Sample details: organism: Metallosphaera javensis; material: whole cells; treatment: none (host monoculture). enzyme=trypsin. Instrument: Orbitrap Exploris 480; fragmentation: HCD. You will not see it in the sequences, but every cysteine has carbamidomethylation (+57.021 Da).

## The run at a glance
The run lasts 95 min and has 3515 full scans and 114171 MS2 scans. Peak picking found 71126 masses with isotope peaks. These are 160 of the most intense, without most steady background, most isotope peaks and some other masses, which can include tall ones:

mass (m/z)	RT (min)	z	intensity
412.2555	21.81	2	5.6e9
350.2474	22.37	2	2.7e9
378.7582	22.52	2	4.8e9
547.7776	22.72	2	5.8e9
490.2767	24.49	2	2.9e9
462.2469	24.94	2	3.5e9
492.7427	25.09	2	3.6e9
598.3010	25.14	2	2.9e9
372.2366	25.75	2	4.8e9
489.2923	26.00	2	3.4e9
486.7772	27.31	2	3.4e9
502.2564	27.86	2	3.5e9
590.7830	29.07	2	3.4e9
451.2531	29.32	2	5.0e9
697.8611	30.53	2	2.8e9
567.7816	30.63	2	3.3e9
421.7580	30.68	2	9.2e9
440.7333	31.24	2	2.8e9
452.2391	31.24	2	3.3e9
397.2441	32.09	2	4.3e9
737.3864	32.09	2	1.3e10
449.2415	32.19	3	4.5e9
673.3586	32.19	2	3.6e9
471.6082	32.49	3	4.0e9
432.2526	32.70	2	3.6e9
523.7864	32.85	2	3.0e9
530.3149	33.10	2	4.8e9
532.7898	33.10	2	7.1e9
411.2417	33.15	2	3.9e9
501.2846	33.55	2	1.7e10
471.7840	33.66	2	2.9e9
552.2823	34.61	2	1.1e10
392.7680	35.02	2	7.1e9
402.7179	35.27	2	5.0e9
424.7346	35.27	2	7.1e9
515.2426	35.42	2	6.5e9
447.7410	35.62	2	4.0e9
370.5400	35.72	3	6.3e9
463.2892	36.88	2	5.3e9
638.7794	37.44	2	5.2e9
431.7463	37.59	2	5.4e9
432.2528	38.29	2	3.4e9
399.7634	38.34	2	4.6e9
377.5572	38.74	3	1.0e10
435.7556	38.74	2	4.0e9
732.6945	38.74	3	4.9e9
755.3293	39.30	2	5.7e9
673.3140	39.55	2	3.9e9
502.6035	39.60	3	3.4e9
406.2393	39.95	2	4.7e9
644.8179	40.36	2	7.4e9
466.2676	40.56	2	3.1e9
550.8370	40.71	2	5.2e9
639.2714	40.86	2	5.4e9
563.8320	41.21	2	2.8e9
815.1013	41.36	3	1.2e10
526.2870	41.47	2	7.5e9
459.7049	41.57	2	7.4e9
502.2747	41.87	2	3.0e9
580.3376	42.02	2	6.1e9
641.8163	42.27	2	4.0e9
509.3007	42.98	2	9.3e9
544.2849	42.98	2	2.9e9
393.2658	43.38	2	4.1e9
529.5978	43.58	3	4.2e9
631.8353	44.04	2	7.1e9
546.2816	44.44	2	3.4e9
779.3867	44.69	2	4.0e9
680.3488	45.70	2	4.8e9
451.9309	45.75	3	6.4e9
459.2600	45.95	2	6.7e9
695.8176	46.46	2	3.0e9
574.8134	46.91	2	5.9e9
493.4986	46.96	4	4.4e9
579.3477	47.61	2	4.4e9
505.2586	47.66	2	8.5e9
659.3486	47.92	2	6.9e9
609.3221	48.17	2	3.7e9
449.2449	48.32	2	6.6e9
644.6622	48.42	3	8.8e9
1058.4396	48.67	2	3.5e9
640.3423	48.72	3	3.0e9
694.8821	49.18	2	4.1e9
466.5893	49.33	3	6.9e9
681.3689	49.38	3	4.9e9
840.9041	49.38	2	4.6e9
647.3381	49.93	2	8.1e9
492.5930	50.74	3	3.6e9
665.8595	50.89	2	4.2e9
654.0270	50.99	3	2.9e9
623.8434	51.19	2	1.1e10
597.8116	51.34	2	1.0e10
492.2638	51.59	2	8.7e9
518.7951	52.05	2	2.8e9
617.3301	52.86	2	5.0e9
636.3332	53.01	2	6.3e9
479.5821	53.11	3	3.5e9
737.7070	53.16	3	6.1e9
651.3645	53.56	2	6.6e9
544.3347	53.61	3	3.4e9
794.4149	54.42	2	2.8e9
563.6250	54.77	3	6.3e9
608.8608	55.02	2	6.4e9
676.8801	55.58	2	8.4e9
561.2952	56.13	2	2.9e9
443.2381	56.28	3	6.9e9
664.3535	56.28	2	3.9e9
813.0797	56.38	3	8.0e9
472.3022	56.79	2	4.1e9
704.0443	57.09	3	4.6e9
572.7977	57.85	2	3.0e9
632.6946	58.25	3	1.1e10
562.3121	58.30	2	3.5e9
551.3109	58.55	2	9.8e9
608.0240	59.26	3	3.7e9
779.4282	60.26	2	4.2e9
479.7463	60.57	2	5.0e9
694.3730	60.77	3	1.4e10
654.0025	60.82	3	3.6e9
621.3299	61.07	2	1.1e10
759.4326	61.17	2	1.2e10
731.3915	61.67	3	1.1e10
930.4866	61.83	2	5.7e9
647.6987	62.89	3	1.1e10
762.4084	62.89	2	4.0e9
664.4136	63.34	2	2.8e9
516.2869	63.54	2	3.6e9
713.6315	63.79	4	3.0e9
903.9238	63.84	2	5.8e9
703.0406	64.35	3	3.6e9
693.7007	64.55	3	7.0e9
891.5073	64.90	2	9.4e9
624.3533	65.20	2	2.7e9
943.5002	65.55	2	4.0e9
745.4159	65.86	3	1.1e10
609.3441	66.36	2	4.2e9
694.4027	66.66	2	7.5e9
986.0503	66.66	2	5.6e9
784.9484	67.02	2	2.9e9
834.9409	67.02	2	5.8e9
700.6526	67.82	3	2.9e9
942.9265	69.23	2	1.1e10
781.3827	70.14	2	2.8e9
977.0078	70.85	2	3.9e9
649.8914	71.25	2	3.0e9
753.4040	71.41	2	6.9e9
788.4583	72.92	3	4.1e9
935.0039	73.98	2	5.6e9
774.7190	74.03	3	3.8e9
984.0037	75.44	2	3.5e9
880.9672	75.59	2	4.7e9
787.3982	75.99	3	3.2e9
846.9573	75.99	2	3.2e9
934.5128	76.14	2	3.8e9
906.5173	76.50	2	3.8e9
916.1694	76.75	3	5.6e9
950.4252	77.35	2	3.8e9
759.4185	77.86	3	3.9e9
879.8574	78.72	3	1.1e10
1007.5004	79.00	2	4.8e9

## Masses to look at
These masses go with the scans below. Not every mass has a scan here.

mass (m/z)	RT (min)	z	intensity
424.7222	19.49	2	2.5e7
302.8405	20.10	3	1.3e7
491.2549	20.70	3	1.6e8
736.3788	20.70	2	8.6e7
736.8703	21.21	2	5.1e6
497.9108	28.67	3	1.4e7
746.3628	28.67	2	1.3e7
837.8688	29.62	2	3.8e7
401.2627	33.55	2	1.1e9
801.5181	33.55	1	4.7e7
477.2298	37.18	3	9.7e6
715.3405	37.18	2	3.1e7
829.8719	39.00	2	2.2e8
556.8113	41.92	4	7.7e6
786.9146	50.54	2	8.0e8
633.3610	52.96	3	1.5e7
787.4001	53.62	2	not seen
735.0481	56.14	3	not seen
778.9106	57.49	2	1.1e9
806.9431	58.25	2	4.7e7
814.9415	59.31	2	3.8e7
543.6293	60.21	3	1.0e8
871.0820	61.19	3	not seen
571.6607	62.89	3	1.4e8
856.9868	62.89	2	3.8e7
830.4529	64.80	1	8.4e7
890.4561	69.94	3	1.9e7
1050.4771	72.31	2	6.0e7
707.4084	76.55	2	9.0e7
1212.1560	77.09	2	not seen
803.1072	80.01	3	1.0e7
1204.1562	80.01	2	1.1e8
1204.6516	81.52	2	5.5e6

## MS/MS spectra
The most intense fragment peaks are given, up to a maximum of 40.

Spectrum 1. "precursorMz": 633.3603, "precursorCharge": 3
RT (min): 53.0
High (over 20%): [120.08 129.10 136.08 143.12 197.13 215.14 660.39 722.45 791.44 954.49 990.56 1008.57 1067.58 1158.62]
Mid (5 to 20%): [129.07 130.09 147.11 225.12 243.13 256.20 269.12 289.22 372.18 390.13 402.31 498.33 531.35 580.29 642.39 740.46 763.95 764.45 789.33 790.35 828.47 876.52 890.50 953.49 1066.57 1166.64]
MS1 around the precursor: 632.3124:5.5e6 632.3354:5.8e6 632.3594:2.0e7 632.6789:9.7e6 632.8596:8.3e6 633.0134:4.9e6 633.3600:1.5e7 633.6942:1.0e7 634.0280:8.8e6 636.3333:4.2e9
What each peak is: 129.10 is y1-H2O+; 130.09 is y1-NH3+; 147.11 is y1+; 215.14 is a2+; 225.12 is b2-H2O+; 243.13 is b2+; 256.20 is internal-IK[Methyl]; 269.12 is internal-PGN; 289.22 is y2+; 372.18 is b3+; 390.13 is internal-MEE; 402.31 is y3+; 498.33 is internal-IEIK[Methyl]; 531.35 is y4+; 642.39 is y5-H2O+; 660.39 is y5+; 722.45 is b6-H2O+; 740.46 is b6+; 763.95 is y13++; 764.45 is y13++ isotope; 791.44 is y6+; 828.47 is y14++; 876.52 is b8-H2O+; 890.50 is y7+; 990.56 is b9-H2O+; 1008.57 is b9+; 1158.62 is y10+
Top hit: EIEIK[Methyl]IPGNVMEEIK[Methyl]K
Estimated probability: 0.85

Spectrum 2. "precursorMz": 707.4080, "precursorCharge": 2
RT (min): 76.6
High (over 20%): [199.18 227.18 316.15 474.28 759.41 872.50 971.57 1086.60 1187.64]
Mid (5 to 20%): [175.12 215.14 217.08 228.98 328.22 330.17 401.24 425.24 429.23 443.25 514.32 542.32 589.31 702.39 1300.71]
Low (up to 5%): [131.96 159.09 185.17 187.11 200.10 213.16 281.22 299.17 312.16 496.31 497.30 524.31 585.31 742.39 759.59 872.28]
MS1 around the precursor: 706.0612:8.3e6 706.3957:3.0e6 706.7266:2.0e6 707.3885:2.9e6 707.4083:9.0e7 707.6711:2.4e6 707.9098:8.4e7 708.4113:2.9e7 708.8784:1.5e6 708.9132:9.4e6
What each peak is: 159.09 is imm W; 175.12 is y1+; 185.17 is internal-VI-CO; 199.18 is a2+; 213.16 is internal-VI; 215.14 is internal-LT; 217.08 is internal-TD; 227.18 is b2+; 312.16 is internal-LTD-H2O; 316.15 is internal-TDV; 328.22 is b3+; 330.17 is internal-LTD; 425.24 is b4-H2O+; 429.23 is internal-LTDV; 443.25 is b4+; 474.28 is y3+; 514.32 is a5+; 524.31 is b5-H2O+; 542.32 is b5+; 589.31 is y4+; 702.39 is y5+; 742.39 is y6-NH3+; 759.41 is y6+; 872.50 is y7+; 971.57 is y8+; 1086.60 is y9+; 1187.64 is y10+; 1300.71 is y11+
Top hit: LLTDVIGLDWIR
Estimated probability: 0.70

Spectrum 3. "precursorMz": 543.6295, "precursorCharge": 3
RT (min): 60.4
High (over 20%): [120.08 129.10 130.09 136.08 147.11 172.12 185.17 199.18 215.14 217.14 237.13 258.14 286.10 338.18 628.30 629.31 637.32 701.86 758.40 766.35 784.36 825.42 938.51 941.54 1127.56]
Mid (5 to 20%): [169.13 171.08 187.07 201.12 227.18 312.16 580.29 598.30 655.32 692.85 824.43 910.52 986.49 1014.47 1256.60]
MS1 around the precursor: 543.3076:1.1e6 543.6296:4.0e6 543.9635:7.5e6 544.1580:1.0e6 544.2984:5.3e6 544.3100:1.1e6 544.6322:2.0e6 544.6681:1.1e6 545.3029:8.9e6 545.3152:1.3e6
What each peak is: 129.10 is y1-H2O+; 130.09 is y1-NH3+; 147.11 is y1+; 199.18 is a2+; 227.18 is b2+; 258.14 is y2-H2O+; 692.85 is y11-H2O++; 701.86 is y11++; 758.40 is y12++; 1127.56 is b9+
Top hit: LIEDELERELLEK
Estimated probability: 0.90

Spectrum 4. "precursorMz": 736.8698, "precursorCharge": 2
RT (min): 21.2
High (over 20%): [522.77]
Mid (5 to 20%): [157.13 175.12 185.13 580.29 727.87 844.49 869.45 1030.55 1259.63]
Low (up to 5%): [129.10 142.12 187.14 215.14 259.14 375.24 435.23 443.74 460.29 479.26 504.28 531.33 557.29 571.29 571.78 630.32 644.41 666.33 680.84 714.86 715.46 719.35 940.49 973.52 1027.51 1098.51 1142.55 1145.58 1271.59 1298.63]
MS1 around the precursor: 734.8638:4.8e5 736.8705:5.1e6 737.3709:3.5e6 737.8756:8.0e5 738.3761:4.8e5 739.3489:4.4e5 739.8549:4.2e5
What each peak is: 157.13 is a2+; 175.12 is y1+; 185.13 is b2+; 259.14 is y2-NH3+; 375.24 is y3+; 435.23 is y7-NH3++; 443.74 is y7++; 479.26 is y8++; 504.28 is y4+; 522.77 is y9++; 571.29 is y10-H2O++; 571.78 is y10-NH3++; 580.29 is y10++; 727.87 is prec-H2O++; 869.45 is y7-NH3+; 940.49 is y8-NH3+; 1098.51 is b10+; 1142.55 is y10-NH3+; 1271.59 is y11-NH3+; 1298.63 is b12+
Top hit: AIEN[Deamidated]SAPREEVTR
Estimated probability: 0.99

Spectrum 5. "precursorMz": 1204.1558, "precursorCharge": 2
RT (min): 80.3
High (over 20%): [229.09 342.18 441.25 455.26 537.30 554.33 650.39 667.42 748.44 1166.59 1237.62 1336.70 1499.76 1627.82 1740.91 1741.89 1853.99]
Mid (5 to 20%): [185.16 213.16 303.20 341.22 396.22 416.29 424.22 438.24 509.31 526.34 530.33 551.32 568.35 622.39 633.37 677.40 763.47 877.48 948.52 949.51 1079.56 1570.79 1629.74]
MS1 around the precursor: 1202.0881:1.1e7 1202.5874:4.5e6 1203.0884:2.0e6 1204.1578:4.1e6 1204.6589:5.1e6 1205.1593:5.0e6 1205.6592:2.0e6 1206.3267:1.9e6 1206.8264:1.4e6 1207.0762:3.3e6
What each peak is: 185.16 is a2+; 213.16 is b2+; 229.09 is internal-NN; 303.20 is y3+; 341.22 is internal-NLL; 342.18 is internal-NNL; 416.29 is y4+; 424.22 is b4-NH3+; 441.25 is b4+; 455.26 is internal-NNLL; 526.34 is a5+; 530.33 is y5+; 537.30 is b5-NH3+; 554.33 is b5+; 650.39 is b6-NH3+; 667.42 is b6+; 677.40 is y6+; 748.44 is y7+; 763.47 is b7-NH3+; 877.48 is y8+; 948.52 is y9+; 1079.56 is y10+; 1166.59 is y11+; 1237.62 is y12+; 1336.70 is y13+; 1499.76 is y14+; 1570.79 is y15+; 1627.82 is y16+; 1740.91 is y17+; 1853.99 is y18+
Top hit: LVNNLLIGAYVASMAEAFNLGVK
Estimated probability: 0.99

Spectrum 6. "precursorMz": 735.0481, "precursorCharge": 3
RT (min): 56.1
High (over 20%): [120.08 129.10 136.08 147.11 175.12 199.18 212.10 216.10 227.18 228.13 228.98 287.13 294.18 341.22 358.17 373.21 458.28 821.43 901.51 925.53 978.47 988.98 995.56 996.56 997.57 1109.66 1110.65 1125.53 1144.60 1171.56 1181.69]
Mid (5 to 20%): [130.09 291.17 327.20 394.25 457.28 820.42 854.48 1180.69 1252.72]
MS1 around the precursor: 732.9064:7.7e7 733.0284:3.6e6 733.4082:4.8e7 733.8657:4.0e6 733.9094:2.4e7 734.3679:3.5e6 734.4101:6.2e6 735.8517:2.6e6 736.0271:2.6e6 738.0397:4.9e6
What each peak is: 129.10 is y1-H2O+; 130.09 is y1-NH3+; 136.08 is imm Y; 147.11 is y1+; 199.18 is a2+; 227.18 is b2+; 327.20 is internal-TKP; 373.21 is y3+; 988.98 is y17++; 1171.56 is y10+
Top hit: LLYQN[Deamidated]GLTKPEDLVMNPEK
Estimated probability: 0.50
Close rivals: LLYQ[Deamidated]NGLTKPEDLVMNPEK (confidence 0.05)
Positional isomers that this scan does not fully resolve.

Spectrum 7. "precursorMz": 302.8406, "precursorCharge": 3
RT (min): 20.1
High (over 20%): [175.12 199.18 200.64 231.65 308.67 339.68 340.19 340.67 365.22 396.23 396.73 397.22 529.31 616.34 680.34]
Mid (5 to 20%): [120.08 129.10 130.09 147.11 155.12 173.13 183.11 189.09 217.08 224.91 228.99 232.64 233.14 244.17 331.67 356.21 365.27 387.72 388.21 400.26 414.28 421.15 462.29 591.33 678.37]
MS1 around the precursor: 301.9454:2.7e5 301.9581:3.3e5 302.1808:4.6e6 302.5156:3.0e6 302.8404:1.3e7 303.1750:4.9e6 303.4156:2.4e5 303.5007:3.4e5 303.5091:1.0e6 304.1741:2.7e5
What each peak is: 175.12 is y1+; 199.18 is a2+; 200.64 is y3-CH4SO++; 232.64 is y3++; 308.67 is y5-CH4SO++; 331.67 is y5-H2O++; 340.67 is y5++; 365.22 is y6-CH4SO++; 388.21 is y6-H2O++; 397.22 is y6++; 400.26 is y3-CH4SO+; 529.31 is y4-CH4SO+; 616.34 is y5-CH4SO+; 680.34 is y5+
Top hit: ILSEM[Oxidation]K[Methyl]R
Estimated probability: 0.80
Close rivals: ILSE[Methyl]M[Oxidation]KR (confidence 0.10)
Positional isomers that this scan does not fully resolve.

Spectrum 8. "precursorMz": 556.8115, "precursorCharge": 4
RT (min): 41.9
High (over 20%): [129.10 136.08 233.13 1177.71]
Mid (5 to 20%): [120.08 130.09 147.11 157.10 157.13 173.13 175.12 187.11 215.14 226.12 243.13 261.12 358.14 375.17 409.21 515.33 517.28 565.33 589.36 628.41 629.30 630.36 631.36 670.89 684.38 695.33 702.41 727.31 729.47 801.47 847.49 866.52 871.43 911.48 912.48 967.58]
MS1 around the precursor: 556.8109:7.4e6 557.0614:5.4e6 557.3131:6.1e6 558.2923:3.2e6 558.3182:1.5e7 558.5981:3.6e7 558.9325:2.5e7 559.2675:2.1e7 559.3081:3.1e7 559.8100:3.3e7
What each peak is: nothing assigned
Top hit: not identified

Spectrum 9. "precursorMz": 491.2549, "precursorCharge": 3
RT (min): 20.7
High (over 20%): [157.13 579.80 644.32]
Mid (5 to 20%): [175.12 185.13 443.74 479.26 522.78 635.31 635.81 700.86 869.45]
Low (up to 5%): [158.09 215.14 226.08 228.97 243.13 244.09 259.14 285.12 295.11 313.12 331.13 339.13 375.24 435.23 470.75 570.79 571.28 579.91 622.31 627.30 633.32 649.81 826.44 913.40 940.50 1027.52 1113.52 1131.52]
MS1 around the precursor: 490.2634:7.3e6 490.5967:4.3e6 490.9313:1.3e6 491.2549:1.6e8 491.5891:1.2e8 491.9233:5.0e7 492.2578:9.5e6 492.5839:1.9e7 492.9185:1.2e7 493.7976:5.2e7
Relative to scan 4, this peptide measures about 0.98 Da lighter. Shared peaks include that scan's b2+, y1+, y3+, y7++, y8++ and y9++. Moved by the same mass, divided by the ion's charge: scan 4's y10++ to 579.80.
What each peak is: 157.13 is a2+; 158.09 is y1-NH3+; 175.12 is y1+; 185.13 is b2+; 215.14 is internal-IE-CO; 226.08 is internal-EN-H2O; 243.13 is internal-IE; 244.09 is internal-EN; 259.14 is y2-NH3+; 313.12 is internal-ENS-H2O; 331.13 is internal-ENS; 375.24 is y3+; 435.23 is y7-NH3++; 443.74 is y7++; 479.26 is y8++; 522.78 is y9++; 570.79 is y10-H2O++; 571.28 is y10-NH3++; 579.80 is y10++; 633.32 is y5+; 635.31 is y11-H2O++; 635.81 is y11-NH3++; 644.32 is y11++; 700.86 is y12++; 869.45 is y7-NH3+; 1027.52 is y9-NH3+
Top hit: AIENSAPREEVTR
Estimated probability: 0.99

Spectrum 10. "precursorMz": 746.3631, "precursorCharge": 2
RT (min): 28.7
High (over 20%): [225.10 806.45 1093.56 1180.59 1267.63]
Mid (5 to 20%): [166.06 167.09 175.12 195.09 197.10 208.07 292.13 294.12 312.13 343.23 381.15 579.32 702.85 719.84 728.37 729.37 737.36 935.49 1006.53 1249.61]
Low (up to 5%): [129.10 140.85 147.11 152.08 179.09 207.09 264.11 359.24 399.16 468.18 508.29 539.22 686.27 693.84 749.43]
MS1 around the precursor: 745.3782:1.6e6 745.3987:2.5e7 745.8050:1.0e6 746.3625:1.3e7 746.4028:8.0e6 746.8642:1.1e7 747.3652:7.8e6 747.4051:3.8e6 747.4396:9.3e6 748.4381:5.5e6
What each peak is: 175.12 is y1+; 197.10 is a2+; 207.09 is b2-H2O+; 225.10 is b2+; 294.12 is b3-H2O+; 312.13 is b3+; 381.15 is b4-H2O+; 399.16 is b4+; 468.18 is b5-H2O+; 508.29 is y4+; 539.22 is b6-H2O+; 579.32 is y5+; 686.27 is b7+; 693.84 is y14-H2O++; 702.85 is y14++; 737.36 is prec-H2O++; 749.43 is y7+; 806.45 is y8+; 935.49 is y9+; 1006.53 is y10+; 1093.56 is y11+; 1180.59 is y12+; 1249.61 is y13-H2O+; 1267.63 is y13+
Top hit: SHSSSAEGGIAAYVR
Estimated probability: 0.99

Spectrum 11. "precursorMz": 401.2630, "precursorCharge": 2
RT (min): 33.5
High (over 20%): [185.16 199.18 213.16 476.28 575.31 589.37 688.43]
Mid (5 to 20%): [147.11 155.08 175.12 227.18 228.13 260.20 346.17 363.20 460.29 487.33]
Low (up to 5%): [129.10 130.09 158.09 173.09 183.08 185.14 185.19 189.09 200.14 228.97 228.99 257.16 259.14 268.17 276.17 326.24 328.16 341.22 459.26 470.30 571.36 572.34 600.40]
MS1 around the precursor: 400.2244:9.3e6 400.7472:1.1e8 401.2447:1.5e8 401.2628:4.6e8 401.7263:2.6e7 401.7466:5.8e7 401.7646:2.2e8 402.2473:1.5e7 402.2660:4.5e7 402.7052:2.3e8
What each peak is: 158.09 is y1-NH3+; 175.12 is y1+; 185.16 is a2+; 189.09 is internal-ST; 199.18 is internal-IL-CO; 213.16 is b2+; 227.18 is internal-IL; 259.14 is y2-NH3+; 276.17 is y2+; 326.24 is b3+; 346.17 is y3-NH3+; 363.20 is y3+; 459.26 is y4-NH3+; 476.28 is y4+; 571.36 is y5-H2O+; 572.34 is y5-NH3+; 589.37 is y5+; 688.43 is y6+
Top hit: IVILSTR
Estimated probability: 0.90
Close rivals: LVIISTR (confidence 0.05)
Mass alone cannot separate the I and L versions.

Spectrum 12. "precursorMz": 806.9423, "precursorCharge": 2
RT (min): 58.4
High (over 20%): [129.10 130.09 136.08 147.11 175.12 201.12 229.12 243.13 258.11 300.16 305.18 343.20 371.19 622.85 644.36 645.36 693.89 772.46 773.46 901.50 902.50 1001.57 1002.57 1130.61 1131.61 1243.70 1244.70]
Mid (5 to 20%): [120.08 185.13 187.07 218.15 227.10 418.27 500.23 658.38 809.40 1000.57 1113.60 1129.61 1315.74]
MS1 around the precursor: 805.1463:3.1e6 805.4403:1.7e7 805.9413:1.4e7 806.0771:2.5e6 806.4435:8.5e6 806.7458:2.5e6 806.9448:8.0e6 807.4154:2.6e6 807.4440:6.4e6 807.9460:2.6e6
What each peak is: 129.10 is y1-H2O+; 130.09 is y1-NH3+; 147.11 is y1+; 201.12 is a2+; 218.15 is y2+; 229.12 is b2+; 258.11 is internal-DAA; 300.16 is b3+; 305.18 is y3+; 343.20 is a4+; 371.19 is b4+; 418.27 is y4+; 644.36 is y6+; 772.46 is y7+; 901.50 is y8+; 1000.57 is y9+; 1129.61 is y10+
Top hit: LDAALEVEKPEISAK
Estimated probability: 0.99

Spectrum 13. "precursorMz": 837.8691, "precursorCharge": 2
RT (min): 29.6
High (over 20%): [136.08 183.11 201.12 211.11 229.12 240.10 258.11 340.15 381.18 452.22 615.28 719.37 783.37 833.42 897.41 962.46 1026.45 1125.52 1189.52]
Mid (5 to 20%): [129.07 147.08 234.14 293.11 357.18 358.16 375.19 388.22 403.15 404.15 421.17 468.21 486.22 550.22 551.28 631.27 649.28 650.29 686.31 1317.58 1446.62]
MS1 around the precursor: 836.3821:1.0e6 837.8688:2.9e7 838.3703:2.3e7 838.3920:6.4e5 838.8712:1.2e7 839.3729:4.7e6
What each peak is: 136.08 is imm Y; 201.12 is a2+; 211.11 is b2-H2O+; 229.12 is b2+; 234.14 is y2+; 240.10 is internal-EQ-H2O; 258.11 is internal-EQ; 293.11 is internal-YE; 340.15 is b3-H2O+; 357.18 is internal-VEQ; 358.16 is b3+; 381.18 is y3+; 388.22 is y4-CH4SO+; 421.17 is internal-EQY; 452.22 is y4+; 468.21 is b4-H2O+; 486.22 is b4+; 551.28 is y5-CH4SO+; 615.28 is y5+; 631.27 is b5-H2O+; 649.28 is b5+; 650.29 is y11-H2O++; 686.31 is y6+; 719.37 is y7-CH4SO+; 783.37 is y7+; 833.42 is y8-CH4SO+; 897.41 is y8+; 962.46 is y9-CH4SO+; 1026.45 is y9+; 1125.52 is y10-CH4SO+; 1189.52 is y10+; 1317.58 is y11+; 1446.62 is y12+
Top hit: EVEQYENPAYAM[Oxidation]SK
Estimated probability: 0.99

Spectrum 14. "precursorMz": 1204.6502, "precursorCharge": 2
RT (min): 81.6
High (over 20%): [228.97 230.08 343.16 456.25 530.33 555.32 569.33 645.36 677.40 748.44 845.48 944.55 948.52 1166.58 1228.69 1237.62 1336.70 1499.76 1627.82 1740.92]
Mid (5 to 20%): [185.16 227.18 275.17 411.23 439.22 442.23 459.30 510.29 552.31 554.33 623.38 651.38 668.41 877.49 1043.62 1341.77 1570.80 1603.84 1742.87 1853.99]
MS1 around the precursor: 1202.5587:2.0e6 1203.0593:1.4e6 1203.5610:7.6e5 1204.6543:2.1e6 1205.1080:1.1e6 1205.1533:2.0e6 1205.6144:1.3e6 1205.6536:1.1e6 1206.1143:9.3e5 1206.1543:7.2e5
What each peak is: 185.16 is a2+; 227.18 is internal-LL; 230.08 is internal-N[Deamidated]N; 343.16 is internal-N[Deamidated]NL; 442.23 is b4+; 456.25 is internal-N[Deamidated]NLL; 530.33 is y5+; 555.32 is b5+; 651.38 is b6-NH3+; 668.41 is b6+; 677.40 is y6+; 748.44 is y7+; 877.49 is y8+; 948.52 is y9+; 1166.58 is y11+; 1237.62 is y12+; 1336.70 is y13+; 1499.76 is y14+; 1570.80 is y15+; 1627.82 is y16+; 1740.92 is y17+; 1853.99 is y18+
Top hit: LVN[Deamidated]NLLIGAYVASMAEAFNLGVK
Estimated probability: 0.50
Close rivals: LVNN[Deamidated]LLIGAYVASMAEAFNLGVK (confidence 0.45)
Positional isomers that this scan does not fully resolve.

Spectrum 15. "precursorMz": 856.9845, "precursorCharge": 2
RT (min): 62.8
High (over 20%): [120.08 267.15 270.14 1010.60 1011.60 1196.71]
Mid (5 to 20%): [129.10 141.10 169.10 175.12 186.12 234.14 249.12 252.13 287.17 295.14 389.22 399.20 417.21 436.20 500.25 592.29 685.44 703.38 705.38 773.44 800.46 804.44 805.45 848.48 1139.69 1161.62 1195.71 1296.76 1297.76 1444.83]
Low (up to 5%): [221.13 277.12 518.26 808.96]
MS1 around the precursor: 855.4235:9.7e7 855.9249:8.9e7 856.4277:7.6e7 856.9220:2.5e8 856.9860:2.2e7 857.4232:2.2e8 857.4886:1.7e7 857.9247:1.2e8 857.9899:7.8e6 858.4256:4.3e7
What each peak is: 120.08 is imm F; 141.10 is a2+; 169.10 is b2+; 175.12 is y1+; 186.12 is internal-GK; 221.13 is internal-TF-CO; 249.12 is internal-TF; 252.13 is b3-H2O+; 270.14 is b3+; 287.17 is internal-TGK; 399.20 is b4-H2O+; 417.21 is b4+; 500.25 is b5-H2O+; 518.26 is b5+; 685.44 is y7+; 703.38 is b7+; 800.46 is y8+; 1010.60 is y10+; 1195.71 is y12+; 1296.76 is y13+
Top hit: PATFTGKPIDLGGLAVR
Estimated probability: 0.99

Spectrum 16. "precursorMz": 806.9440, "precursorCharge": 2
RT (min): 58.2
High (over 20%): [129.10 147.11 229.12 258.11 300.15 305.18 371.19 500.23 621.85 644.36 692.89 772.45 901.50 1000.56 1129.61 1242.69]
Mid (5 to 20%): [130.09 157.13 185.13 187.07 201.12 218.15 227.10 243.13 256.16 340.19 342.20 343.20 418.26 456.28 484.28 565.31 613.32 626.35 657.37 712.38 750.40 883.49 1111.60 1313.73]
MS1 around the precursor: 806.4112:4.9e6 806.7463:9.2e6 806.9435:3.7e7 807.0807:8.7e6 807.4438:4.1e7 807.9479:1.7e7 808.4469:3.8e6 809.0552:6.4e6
Same precursor as scan 12 and at about the same time. Recurring here: that scan's y2+, y3+, y4+, y6+, y7+, y8+, y9+ and y10+.
What each peak is: 129.10 is y1-H2O+; 130.09 is y1-NH3+; 147.11 is y1+; 157.13 is internal-AL-CO; 185.13 is internal-AL; 187.07 is internal-DA; 201.12 is a2+; 218.15 is y2+; 227.10 is internal-PE; 229.12 is b2+; 243.13 is internal-LE; 256.16 is internal-AAL; 258.11 is internal-DAA; 300.15 is b3+; 305.18 is y3+; 340.19 is internal-PEI; 342.20 is internal-LEV; 343.20 is a4+; 371.19 is b4+; 418.26 is y4+; 456.28 is a5+; 484.28 is b5+; 565.31 is y10++; 613.32 is b6+; 621.85 is y11++; 626.35 is y6-H2O+; 644.36 is y6+; 657.37 is y12++; 692.89 is y13++; 750.40 is y14++; 772.45 is y7+; 883.49 is y8-H2O+; 901.50 is y8+; 1000.56 is y9+; 1111.60 is y10-H2O+; 1129.61 is y10+; 1242.69 is y11+; 1313.73 is y12+
Top hit: LDAALEVEKPEISAK
Estimated probability: 0.99

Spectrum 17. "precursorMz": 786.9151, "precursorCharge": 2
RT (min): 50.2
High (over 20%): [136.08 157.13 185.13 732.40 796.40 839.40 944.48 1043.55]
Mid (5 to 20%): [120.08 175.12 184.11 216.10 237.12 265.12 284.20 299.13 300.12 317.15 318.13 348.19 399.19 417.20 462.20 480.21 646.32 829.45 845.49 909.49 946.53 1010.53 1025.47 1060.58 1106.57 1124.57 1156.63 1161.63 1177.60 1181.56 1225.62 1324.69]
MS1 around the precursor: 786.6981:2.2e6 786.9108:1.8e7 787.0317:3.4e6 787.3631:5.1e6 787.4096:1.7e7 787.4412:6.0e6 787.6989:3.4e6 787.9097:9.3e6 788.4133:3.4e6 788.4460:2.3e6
What each peak is: 136.08 is imm Y; 157.13 is a2+; 175.12 is y1+; 185.13 is b2+; 216.10 is internal-TN; 237.12 is internal-YT-CO; 265.12 is internal-YT; 299.13 is internal-TNT-H2O; 317.15 is internal-TNT; 348.19 is b3+; 480.21 is internal-YTNT; 646.32 is b6-H2O+; 732.40 is y6-CH4SO+; 796.40 is y6+; 845.49 is y7-CH4SO+; 909.49 is y7+; 946.53 is y8-CH4SO+; 1010.53 is y8+; 1060.58 is y9-CH4SO+; 1106.57 is y9-H2O+; 1124.57 is y9+; 1161.63 is y10-CH4SO+; 1225.62 is y10+; 1324.69 is y11-CH4SO+
Top hit: AIYTNTIPITM[Oxidation]YR
Estimated probability: 0.85

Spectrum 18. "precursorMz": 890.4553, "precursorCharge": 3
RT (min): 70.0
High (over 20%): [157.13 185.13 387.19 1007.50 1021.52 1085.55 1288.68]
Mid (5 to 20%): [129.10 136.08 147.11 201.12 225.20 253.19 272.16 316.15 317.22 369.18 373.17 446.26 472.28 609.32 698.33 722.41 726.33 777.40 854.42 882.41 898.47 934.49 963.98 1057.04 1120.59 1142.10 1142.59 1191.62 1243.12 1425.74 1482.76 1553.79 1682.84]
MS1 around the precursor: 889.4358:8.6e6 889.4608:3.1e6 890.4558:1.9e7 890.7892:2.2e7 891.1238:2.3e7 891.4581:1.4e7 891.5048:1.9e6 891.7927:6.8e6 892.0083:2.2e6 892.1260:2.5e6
What each peak is: 129.10 is y1-H2O+; 136.08 is imm Y; 147.11 is y1+; 157.13 is a2+; 185.13 is b2+; 201.12 is internal-LS; 272.16 is b3+; 316.15 is internal-LSD; 317.22 is y3+; 369.18 is b4-H2O+; 373.17 is internal-SDLG; 387.19 is b4+; 446.26 is y4+; 609.32 is y5+; 722.41 is y6+; 777.40 is y15++; 898.47 is y17++; 934.49 is y8+; 963.98 is y18++; 1007.50 is y19++; 1021.52 is y9+; 1057.04 is y20++; 1085.55 is y21++; 1120.59 is y10+; 1191.62 is y11+; 1243.12 is y24++; 1288.68 is y12+; 1425.74 is y13+; 1482.76 is y14+; 1553.79 is y15+; 1682.84 is y16+
Top hit: ALSDLGVSMIEAGHPAVSPDIYEGIK
Estimated probability: 0.99

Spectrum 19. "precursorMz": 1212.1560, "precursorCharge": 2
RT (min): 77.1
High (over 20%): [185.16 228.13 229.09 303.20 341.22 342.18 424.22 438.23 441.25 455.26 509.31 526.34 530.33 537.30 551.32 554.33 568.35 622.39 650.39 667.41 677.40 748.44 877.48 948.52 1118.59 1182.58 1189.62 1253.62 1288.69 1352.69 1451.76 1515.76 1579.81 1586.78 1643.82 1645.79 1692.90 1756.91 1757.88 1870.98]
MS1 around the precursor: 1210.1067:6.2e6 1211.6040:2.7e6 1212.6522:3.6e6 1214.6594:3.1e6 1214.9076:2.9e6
Relative to scan 5, the neutral mass is about 16.00 Da heavier. Recurring here: scan 5's b5+, b6+, y3+, y5+, y6+, y7+, y8+ and y9+. Shifted by that mass: that scan's y11+ to 1182.58, y12+ to 1253.62, y13+ to 1352.69, y14+ to 1515.76, y15+ to 1586.78.
What each peak is: 185.16 is a2+; 228.13 is internal-NL; 229.09 is internal-NN; 303.20 is y3+; 341.22 is internal-NLL; 342.18 is internal-NNL; 424.22 is b4-NH3+; 441.25 is b4+; 455.26 is internal-NNLL; 526.34 is a5+; 530.33 is y5+; 537.30 is b5-NH3+; 554.33 is b5+; 650.39 is b6-NH3+; 667.41 is b6+; 677.40 is y6+; 748.44 is y7+; 877.48 is y8+; 948.52 is y9+; 1118.59 is y11-CH4SO+; 1182.58 is y11+; 1189.62 is y12-CH4SO+; 1253.62 is y12+; 1288.69 is y13-CH4SO+; 1352.69 is y13+; 1451.76 is y14-CH4SO+; 1515.76 is y14+; 1579.81 is y16-CH4SO+; 1586.78 is y15+; 1643.82 is y16+; 1692.90 is y17-CH4SO+; 1756.91 is y17+
Top hit: LVNNLLIGAYVASM[Oxidation]AEAFNLGVK
Estimated probability: 0.99

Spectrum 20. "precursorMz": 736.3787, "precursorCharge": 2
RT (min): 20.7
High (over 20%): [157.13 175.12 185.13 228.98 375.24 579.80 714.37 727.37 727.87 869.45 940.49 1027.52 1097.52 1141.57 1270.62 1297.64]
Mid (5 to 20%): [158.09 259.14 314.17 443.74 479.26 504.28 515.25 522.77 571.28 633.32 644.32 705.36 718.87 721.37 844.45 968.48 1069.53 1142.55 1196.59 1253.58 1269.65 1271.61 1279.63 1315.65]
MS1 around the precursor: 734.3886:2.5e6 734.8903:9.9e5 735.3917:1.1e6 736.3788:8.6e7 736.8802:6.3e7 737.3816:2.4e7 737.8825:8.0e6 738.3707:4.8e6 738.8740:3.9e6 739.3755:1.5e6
The same neutral mass as scan 9, in a different charge state and at about the same time. The peaks in common include scan 9's y1+, y3+, y5+, y7++, y8++, y9++, y10++ and y11++.
What each peak is: 157.13 is a2+; 158.09 is y1-NH3+; 175.12 is y1+; 185.13 is b2+; 259.14 is y2-NH3+; 314.17 is b3+; 375.24 is y3+; 443.74 is y7++; 479.26 is y8++; 504.28 is y4+; 515.25 is b5+; 522.77 is y9++; 571.28 is y10-NH3++; 579.80 is y10++; 633.32 is y5+; 644.32 is y11++; 727.37 is prec-H2O++; 727.87 is prec-NH3++; 869.45 is y7-NH3+; 940.49 is y8-NH3+; 968.48 is b9+; 1027.52 is y9-NH3+; 1069.53 is a10+; 1097.52 is b10+; 1141.57 is y10-NH3+; 1196.59 is b11+; 1269.65 is a12+; 1279.63 is b12-H2O+; 1297.64 is b12+
Top hit: AIENSAPREEVTR
Estimated probability: 0.99

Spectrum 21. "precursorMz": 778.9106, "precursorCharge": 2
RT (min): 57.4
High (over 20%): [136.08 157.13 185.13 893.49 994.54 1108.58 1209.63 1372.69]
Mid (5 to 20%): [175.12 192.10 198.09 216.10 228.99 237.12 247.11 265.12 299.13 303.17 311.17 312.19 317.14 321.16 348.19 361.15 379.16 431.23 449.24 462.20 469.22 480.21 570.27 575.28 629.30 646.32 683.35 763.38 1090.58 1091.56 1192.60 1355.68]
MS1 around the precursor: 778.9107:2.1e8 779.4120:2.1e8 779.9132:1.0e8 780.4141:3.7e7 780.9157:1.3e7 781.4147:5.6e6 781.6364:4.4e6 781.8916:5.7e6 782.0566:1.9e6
Against scan 17, this peptide measures about 16.01 Da lighter. Recurring here: scan 17's b2+, b3+ and y1+. Moved by the same mass: scan 17's y7+ to 893.49, y8+ to 994.54, y9+ to 1108.58, y10+ to 1209.63.
What each peak is: 136.08 is imm Y; 157.13 is a2+; 175.12 is y1+; 185.13 is b2+; 198.09 is internal-TN-H2O; 216.10 is internal-TN; 237.12 is internal-YT-CO; 247.11 is internal-YT-H2O; 265.12 is internal-YT; 299.13 is internal-TNT-H2O; 312.19 is internal-TIP; 317.14 is internal-TNT; 321.16 is y2-NH3+; 348.19 is b3+; 361.15 is internal-YTN-H2O; 379.16 is internal-YTN; 431.23 is b4-H2O+; 449.24 is b4+; 469.22 is y3+; 480.21 is internal-YTNT; 570.27 is y4+; 646.32 is b6-H2O+; 683.35 is y5+; 763.38 is y6-NH3+; 893.49 is y7+; 994.54 is y8+; 1091.56 is y9-NH3+; 1108.58 is y9+; 1192.60 is y10-NH3+; 1209.63 is y10+; 1372.69 is y11+
Top hit: AIYTNTIPITMYR
Estimated probability: 0.99

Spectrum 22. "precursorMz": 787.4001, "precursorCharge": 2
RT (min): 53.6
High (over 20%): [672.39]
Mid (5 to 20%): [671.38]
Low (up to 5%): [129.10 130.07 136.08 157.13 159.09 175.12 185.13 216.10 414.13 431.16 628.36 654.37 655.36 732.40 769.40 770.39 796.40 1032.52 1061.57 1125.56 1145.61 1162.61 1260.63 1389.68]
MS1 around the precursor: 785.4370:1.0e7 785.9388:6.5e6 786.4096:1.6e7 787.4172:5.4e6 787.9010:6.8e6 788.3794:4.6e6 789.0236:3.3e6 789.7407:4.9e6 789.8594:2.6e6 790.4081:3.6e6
Relative to scan 17, this peptide measures about 0.97 Da heavier. The peaks in common include scan 17's b2+, y1+ and y6+. Moved by the same mass: that scan's y9+ to 1125.56.
What each peak is: 136.08 is imm Y; 157.13 is a2+; 175.12 is y1+; 185.13 is b2+; 732.40 is y6-CH4SO+; 796.40 is y6+; 1125.56 is y9+; 1162.61 is y10-CH4SO+; 1389.68 is y11+
Top hit: AIYTN[Deamidated]TIPITM[Oxidation]YR
Estimated probability: 0.60

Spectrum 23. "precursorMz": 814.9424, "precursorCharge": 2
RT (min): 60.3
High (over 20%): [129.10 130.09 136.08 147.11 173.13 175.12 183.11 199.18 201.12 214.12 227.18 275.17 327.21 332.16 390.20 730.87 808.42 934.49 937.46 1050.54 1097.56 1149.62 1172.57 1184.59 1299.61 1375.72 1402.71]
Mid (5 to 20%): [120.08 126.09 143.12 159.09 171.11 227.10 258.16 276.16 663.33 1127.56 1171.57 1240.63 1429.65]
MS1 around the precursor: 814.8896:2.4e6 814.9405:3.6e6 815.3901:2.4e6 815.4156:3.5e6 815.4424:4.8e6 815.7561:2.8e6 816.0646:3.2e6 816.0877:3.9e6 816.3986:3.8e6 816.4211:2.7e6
The same neutral mass as scan 3, in a different charge state and at about the same time. Recurring here: scan 3's b2+, b9+ and y1+.
What each peak is: 129.10 is y1-H2O+; 130.09 is y1-NH3+; 147.11 is y1+; 199.18 is a2+; 227.18 is b2+; 276.16 is y2+; 1127.56 is b9+; 1240.63 is b10+; 1402.71 is y11+
Top hit: LIEDELERELLEK
Estimated probability: 0.90

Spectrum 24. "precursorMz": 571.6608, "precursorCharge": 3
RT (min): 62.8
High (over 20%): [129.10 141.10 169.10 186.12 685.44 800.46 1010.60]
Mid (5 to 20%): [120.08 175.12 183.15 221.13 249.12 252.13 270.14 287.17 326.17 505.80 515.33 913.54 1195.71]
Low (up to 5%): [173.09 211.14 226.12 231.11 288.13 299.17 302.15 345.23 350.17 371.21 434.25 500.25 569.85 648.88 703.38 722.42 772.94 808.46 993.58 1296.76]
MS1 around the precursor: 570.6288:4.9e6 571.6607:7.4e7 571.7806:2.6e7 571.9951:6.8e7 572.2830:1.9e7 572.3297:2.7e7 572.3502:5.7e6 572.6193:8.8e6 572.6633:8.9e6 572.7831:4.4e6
Same neutral mass as scan 15, at another charge and at about the same time. The peaks in common include scan 15's b3+, b7+, y1+, y7+, y8+, y10+, y12+ and y13+.
What each peak is: 120.08 is imm F; 141.10 is a2+; 169.10 is b2+; 173.09 is internal-AT; 175.12 is y1+; 183.15 is internal-PI-CO; 186.12 is internal-GK; 211.14 is internal-PI; 221.13 is internal-TF-CO; 231.11 is internal-TF-H2O; 249.12 is internal-TF; 252.13 is b3-H2O+; 270.14 is b3+; 287.17 is internal-TGK; 299.17 is internal-GGLA; 326.17 is internal-PID; 345.23 is y3+; 350.17 is internal-TFT; 500.25 is b5-H2O+; 505.80 is y10++; 515.33 is y5+; 569.85 is y11++; 648.88 is y13++; 685.44 is y7+; 703.38 is b7+; 722.42 is y14++; 772.94 is y15++; 800.46 is y8+; 808.46 is y16++; 913.54 is y9+; 993.58 is y10-NH3+; 1010.60 is y10+; 1195.71 is y12+; 1296.76 is y13+
Top hit: PATFTGKPIDLGGLAVR
Estimated probability: 0.99

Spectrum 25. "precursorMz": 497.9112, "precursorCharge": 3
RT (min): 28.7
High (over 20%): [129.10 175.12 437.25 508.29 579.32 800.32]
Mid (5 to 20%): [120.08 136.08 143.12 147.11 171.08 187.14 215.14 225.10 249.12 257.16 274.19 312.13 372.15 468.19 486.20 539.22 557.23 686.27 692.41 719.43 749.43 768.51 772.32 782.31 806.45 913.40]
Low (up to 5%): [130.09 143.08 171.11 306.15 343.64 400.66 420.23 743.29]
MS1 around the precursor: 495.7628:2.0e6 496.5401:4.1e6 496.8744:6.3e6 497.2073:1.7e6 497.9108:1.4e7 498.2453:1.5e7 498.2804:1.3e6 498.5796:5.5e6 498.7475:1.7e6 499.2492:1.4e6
Same neutral mass as scan 10, at another charge and at about the same time. Recurring here: scan 10's b2+, b3+, b7+, y1+, y4+, y5+, y7+ and y8+.
What each peak is: 136.08 is imm Y; 143.08 is internal-AA; 143.12 is internal-GI-CO; 171.11 is internal-GI; 175.12 is y1+; 225.10 is b2+; 257.16 is y2-NH3+; 274.19 is y2+; 306.15 is internal-AAY; 312.13 is b3+; 343.64 is b7++; 372.15 is b8++; 400.66 is b9++; 420.23 is y3-NH3+; 437.25 is y3+; 468.19 is b5-H2O+; 486.20 is b5+; 508.29 is y4+; 539.22 is b6-H2O+; 557.23 is b6+; 579.32 is y5+; 686.27 is b7+; 692.41 is y6+; 743.29 is b8+; 749.43 is y7+; 772.32 is a9+; 782.31 is b9-H2O+; 800.32 is b9+; 806.45 is y8+; 913.40 is b10+
Top hit: SHSSSAEGGIAAYVR
Estimated probability: 0.99

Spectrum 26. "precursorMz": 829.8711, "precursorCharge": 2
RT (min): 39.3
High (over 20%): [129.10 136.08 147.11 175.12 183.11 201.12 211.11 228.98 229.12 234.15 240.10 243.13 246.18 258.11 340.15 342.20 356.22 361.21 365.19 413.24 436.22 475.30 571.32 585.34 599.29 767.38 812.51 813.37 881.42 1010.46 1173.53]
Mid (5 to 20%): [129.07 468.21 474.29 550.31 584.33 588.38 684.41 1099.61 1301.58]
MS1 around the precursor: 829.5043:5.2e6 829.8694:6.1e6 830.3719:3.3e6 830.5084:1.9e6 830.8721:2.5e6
Relative to scan 13, this peptide measures about 16.00 Da lighter. The peaks in common include scan 13's b2+ and y2+. Shifted by that mass: scan 13's y3+ to 365.19, y4+ to 436.22, y5+ to 599.29, y7+ to 767.38, y8+ to 881.42.
What each peak is: 129.10 is y1-H2O+; 136.08 is imm Y; 147.11 is y1+; 201.12 is a2+; 211.11 is b2-H2O+; 229.12 is b2+; 234.15 is y2+; 240.10 is internal-EQ-H2O; 258.11 is internal-EQ; 340.15 is b3-H2O+; 365.19 is y3+; 436.22 is y4+; 468.21 is b4-H2O+; 599.29 is y5+; 767.38 is y7+; 881.42 is y8+; 1010.46 is y9+; 1173.53 is y10+; 1301.58 is y11+
Top hit: EVEQYENPAYAMSK
Estimated probability: 0.99

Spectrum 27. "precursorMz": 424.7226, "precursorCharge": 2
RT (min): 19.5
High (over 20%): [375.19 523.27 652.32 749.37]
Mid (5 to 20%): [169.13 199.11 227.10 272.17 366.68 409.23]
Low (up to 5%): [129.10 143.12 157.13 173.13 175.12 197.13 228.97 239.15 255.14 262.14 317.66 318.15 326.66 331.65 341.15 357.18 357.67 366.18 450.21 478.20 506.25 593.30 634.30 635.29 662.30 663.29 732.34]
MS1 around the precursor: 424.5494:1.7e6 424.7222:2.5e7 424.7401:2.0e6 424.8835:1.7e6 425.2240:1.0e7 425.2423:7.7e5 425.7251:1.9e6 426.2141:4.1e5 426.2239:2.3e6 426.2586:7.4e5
What each peak is: 169.13 is a2+; 175.12 is y1+; 197.13 is b2+; 199.11 is internal-PE-CO; 227.10 is internal-PE; 255.14 is y2-NH3+; 262.14 is y4++; 272.17 is y2+; 317.66 is y5-H2O++; 326.66 is y5++; 341.15 is internal-PEN; 366.18 is y6-H2O++; 366.68 is y6-NH3++; 375.19 is y6++; 409.23 is y3+; 478.20 is internal-PENH; 506.25 is y4-NH3+; 523.27 is y4+; 634.30 is y5-H2O+; 635.29 is y5-NH3+; 652.32 is y5+; 732.34 is y6-NH3+; 749.37 is y6+
Top hit: VPENHPR
Estimated probability: 0.99

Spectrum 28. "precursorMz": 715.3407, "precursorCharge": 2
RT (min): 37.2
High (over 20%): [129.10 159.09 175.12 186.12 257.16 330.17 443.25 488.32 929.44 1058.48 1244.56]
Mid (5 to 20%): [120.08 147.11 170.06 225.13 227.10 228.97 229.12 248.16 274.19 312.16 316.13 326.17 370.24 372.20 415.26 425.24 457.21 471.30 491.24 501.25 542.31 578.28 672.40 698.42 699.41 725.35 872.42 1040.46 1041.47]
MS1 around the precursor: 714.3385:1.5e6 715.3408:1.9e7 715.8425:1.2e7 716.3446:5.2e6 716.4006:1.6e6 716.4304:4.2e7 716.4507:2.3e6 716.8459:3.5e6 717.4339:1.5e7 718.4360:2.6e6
What each peak is: 120.08 is imm F; 129.10 is y1-H2O+; 147.11 is y1+; 159.09 is imm W; 186.12 is b2+; 248.16 is y2+; 372.20 is b3+; 491.24 is y4+; 501.25 is b4+; 578.28 is y5+; 725.35 is y6+; 872.42 is y7+; 929.44 is y8+; 1040.46 is y9-H2O+; 1041.47 is y9-H2O+ isotope; 1058.48 is y9+; 1244.56 is y10+
Top hit: GKWEGFFSNETK
Estimated probability: 0.99

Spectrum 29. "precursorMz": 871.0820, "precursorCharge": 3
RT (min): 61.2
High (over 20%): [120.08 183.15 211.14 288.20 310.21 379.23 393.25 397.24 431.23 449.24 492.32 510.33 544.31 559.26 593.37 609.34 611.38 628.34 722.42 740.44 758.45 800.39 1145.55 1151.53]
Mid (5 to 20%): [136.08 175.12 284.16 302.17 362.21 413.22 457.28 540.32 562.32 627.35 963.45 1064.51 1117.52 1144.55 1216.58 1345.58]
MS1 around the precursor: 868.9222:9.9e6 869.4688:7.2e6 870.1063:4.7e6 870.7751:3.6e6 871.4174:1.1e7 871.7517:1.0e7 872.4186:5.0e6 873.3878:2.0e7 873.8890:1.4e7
What each peak is: 120.08 is imm F; 136.08 is imm Y; 175.12 is y1+; 284.16 is a3+; 288.20 is y2+; 302.17 is internal-IST; 559.26 is b11++; 628.34 is y5+; 800.39 is y7+; 963.45 is y8+; 1064.51 is y9+; 1117.52 is b11+; 1151.53 is y10+; 1216.58 is b12+
Top hit: PDVEKDFGTGAVMISTYGDPQDIR
Estimated probability: 0.90

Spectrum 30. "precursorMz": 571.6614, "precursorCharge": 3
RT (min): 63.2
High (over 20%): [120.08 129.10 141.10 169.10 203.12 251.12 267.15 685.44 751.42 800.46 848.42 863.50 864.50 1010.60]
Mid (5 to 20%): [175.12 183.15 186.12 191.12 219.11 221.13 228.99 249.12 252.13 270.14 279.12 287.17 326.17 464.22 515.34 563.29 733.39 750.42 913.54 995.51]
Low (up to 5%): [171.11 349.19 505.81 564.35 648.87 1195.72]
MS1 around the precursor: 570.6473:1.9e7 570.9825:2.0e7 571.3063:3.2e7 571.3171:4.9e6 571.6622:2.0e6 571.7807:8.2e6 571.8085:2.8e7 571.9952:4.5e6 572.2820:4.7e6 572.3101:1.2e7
The same precursor as scan 24 and at about the same time. Recurring here: that scan's b3+, y1+, y7+, y8+, y9+, y10+, y10++ and y12+.
What each peak is: 120.08 is imm F; 141.10 is a2+; 169.10 is b2+; 171.11 is internal-LG; 175.12 is y1+; 186.12 is internal-GK; 221.13 is internal-TF-CO; 249.12 is internal-TF; 270.14 is b3+; 287.17 is internal-TGK; 326.17 is internal-PID; 505.81 is y10++; 685.44 is y7+; 800.46 is y8+; 913.54 is y9+; 1010.60 is y10+; 1195.72 is y12+
Top hit: PATFTGKPIDLGGLAVR
Estimated probability: 0.99

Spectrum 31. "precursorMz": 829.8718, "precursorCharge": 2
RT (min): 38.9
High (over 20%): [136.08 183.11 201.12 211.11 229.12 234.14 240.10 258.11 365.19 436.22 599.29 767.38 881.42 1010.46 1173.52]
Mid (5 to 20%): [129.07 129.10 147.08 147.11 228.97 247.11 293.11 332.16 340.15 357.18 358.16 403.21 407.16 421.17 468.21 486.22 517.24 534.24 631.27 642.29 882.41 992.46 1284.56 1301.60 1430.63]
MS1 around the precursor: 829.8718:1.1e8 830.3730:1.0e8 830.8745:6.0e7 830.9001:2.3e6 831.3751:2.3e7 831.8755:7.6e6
Same precursor as scan 26 and at about the same time. Recurring here: scan 26's y3+, y4+, y5+, y7+, y8+, y9+, y10+ and y11+.
What each peak is: 129.10 is y1-H2O+; 136.08 is imm Y; 147.11 is y1+; 201.12 is a2+; 211.11 is b2-H2O+; 229.12 is b2+; 234.14 is y2+; 240.10 is internal-EQ-H2O; 258.11 is internal-EQ; 293.11 is internal-YE; 332.16 is internal-PAY; 340.15 is b3-H2O+; 357.18 is internal-VEQ; 358.16 is b3+; 365.19 is y3+; 407.16 is internal-YEN; 421.17 is internal-EQY; 436.22 is y4+; 468.21 is b4-H2O+; 486.22 is b4+; 534.24 is internal-PAYAM; 599.29 is y5+; 642.29 is y11-H2O++; 767.38 is y7+; 881.42 is y8+; 992.46 is y9-H2O+; 1010.46 is y9+; 1173.52 is y10+; 1284.56 is y11-NH3+; 1301.60 is y11+; 1430.63 is y12+
Top hit: EVEQYENPAYAMSK
Estimated probability: 0.99

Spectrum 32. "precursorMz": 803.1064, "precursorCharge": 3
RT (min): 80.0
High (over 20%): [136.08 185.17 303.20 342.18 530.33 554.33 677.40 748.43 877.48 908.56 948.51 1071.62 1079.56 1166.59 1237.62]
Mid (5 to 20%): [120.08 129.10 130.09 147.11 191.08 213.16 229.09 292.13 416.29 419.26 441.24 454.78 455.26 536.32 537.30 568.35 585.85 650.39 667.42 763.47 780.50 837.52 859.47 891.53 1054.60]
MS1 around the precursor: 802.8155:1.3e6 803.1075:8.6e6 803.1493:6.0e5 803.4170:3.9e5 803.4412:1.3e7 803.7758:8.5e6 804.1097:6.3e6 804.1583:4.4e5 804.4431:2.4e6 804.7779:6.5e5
Same neutral mass as scan 5, in a different charge state and at about the same time. Recurring here: that scan's y5+, y6+, y7+, y8+, y9+, y10+, y11+ and y12+.
What each peak is: 120.08 is imm F; 129.10 is y1-H2O+; 130.09 is y1-NH3+; 136.08 is imm Y; 147.11 is y1+; 185.17 is a2+; 213.16 is b2+; 229.09 is internal-NN; 292.13 is internal-GAY; 303.20 is y3+; 342.18 is internal-NNL; 416.29 is y4+; 441.24 is b4+; 455.26 is internal-NNLL; 530.33 is y5+; 536.32 is b5-H2O+; 537.30 is b5-NH3+; 554.33 is b5+; 650.39 is b6-NH3+; 667.42 is b6+; 677.40 is y6+; 748.43 is y7+; 763.47 is b7-NH3+; 780.50 is b7+; 837.52 is b8+; 859.47 is y8-H2O+; 877.48 is y8+; 891.53 is b9-NH3+; 908.56 is b9+; 948.51 is y9+; 1054.60 is b10-NH3+; 1071.62 is b10+; 1079.56 is y10+; 1166.59 is y11+; 1237.62 is y12+
Top hit: LVNNLLIGAYVASMAEAFNLGVK
Estimated probability: 0.99

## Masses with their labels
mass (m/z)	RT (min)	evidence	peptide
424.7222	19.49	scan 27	VPENHPR
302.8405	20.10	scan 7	ILSEM[Oxidation]K[Methyl]R (site uncertain)
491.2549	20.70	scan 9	AIENSAPREEVTR
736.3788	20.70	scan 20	AIENSAPREEVTR
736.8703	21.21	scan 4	AIEN[Deamidated]SAPREEVTR
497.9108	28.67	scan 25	SHSSSAEGGIAAYVR
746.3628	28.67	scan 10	SHSSSAEGGIAAYVR
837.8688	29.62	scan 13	EVEQYENPAYAM[Oxidation]SK
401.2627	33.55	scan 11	IVILSTR
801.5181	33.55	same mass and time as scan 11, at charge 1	IVILSTR
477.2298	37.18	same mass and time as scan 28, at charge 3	GKWEGFFSNETK
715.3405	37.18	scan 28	GKWEGFFSNETK
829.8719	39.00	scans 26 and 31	EVEQYENPAYAMSK
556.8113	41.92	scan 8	no label
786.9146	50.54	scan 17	AIYTNTIPITM[Oxidation]YR
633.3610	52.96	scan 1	EIEIK[Methyl]IPGNVMEEIK[Methyl]K
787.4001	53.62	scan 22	AIYTN[Deamidated]TIPITM[Oxidation]YR (uncertain)
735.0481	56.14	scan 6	LLYQN[Deamidated]GLTKPEDLVMNPEK (only a guess)
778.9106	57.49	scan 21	AIYTNTIPITMYR
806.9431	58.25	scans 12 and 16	LDAALEVEKPEISAK
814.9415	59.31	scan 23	LIEDELERELLEK
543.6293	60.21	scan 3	LIEDELERELLEK
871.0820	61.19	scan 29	PDVEKDFGTGAVMISTYGDPQDIR
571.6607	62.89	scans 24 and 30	PATFTGKPIDLGGLAVR
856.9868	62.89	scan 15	PATFTGKPIDLGGLAVR
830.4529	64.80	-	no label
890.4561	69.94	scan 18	ALSDLGVSMIEAGHPAVSPDIYEGIK
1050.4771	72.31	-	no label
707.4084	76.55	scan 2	LLTDVIGLDWIR (uncertain)
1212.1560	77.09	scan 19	LVNNLLIGAYVASM[Oxidation]AEAFNLGVK
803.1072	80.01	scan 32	LVNNLLIGAYVASMAEAFNLGVK
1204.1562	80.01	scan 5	LVNNLLIGAYVASMAEAFNLGVK
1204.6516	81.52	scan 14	LVN[Deamidated]NLLIGAYVASMAEAFNLGVK (site uncertain)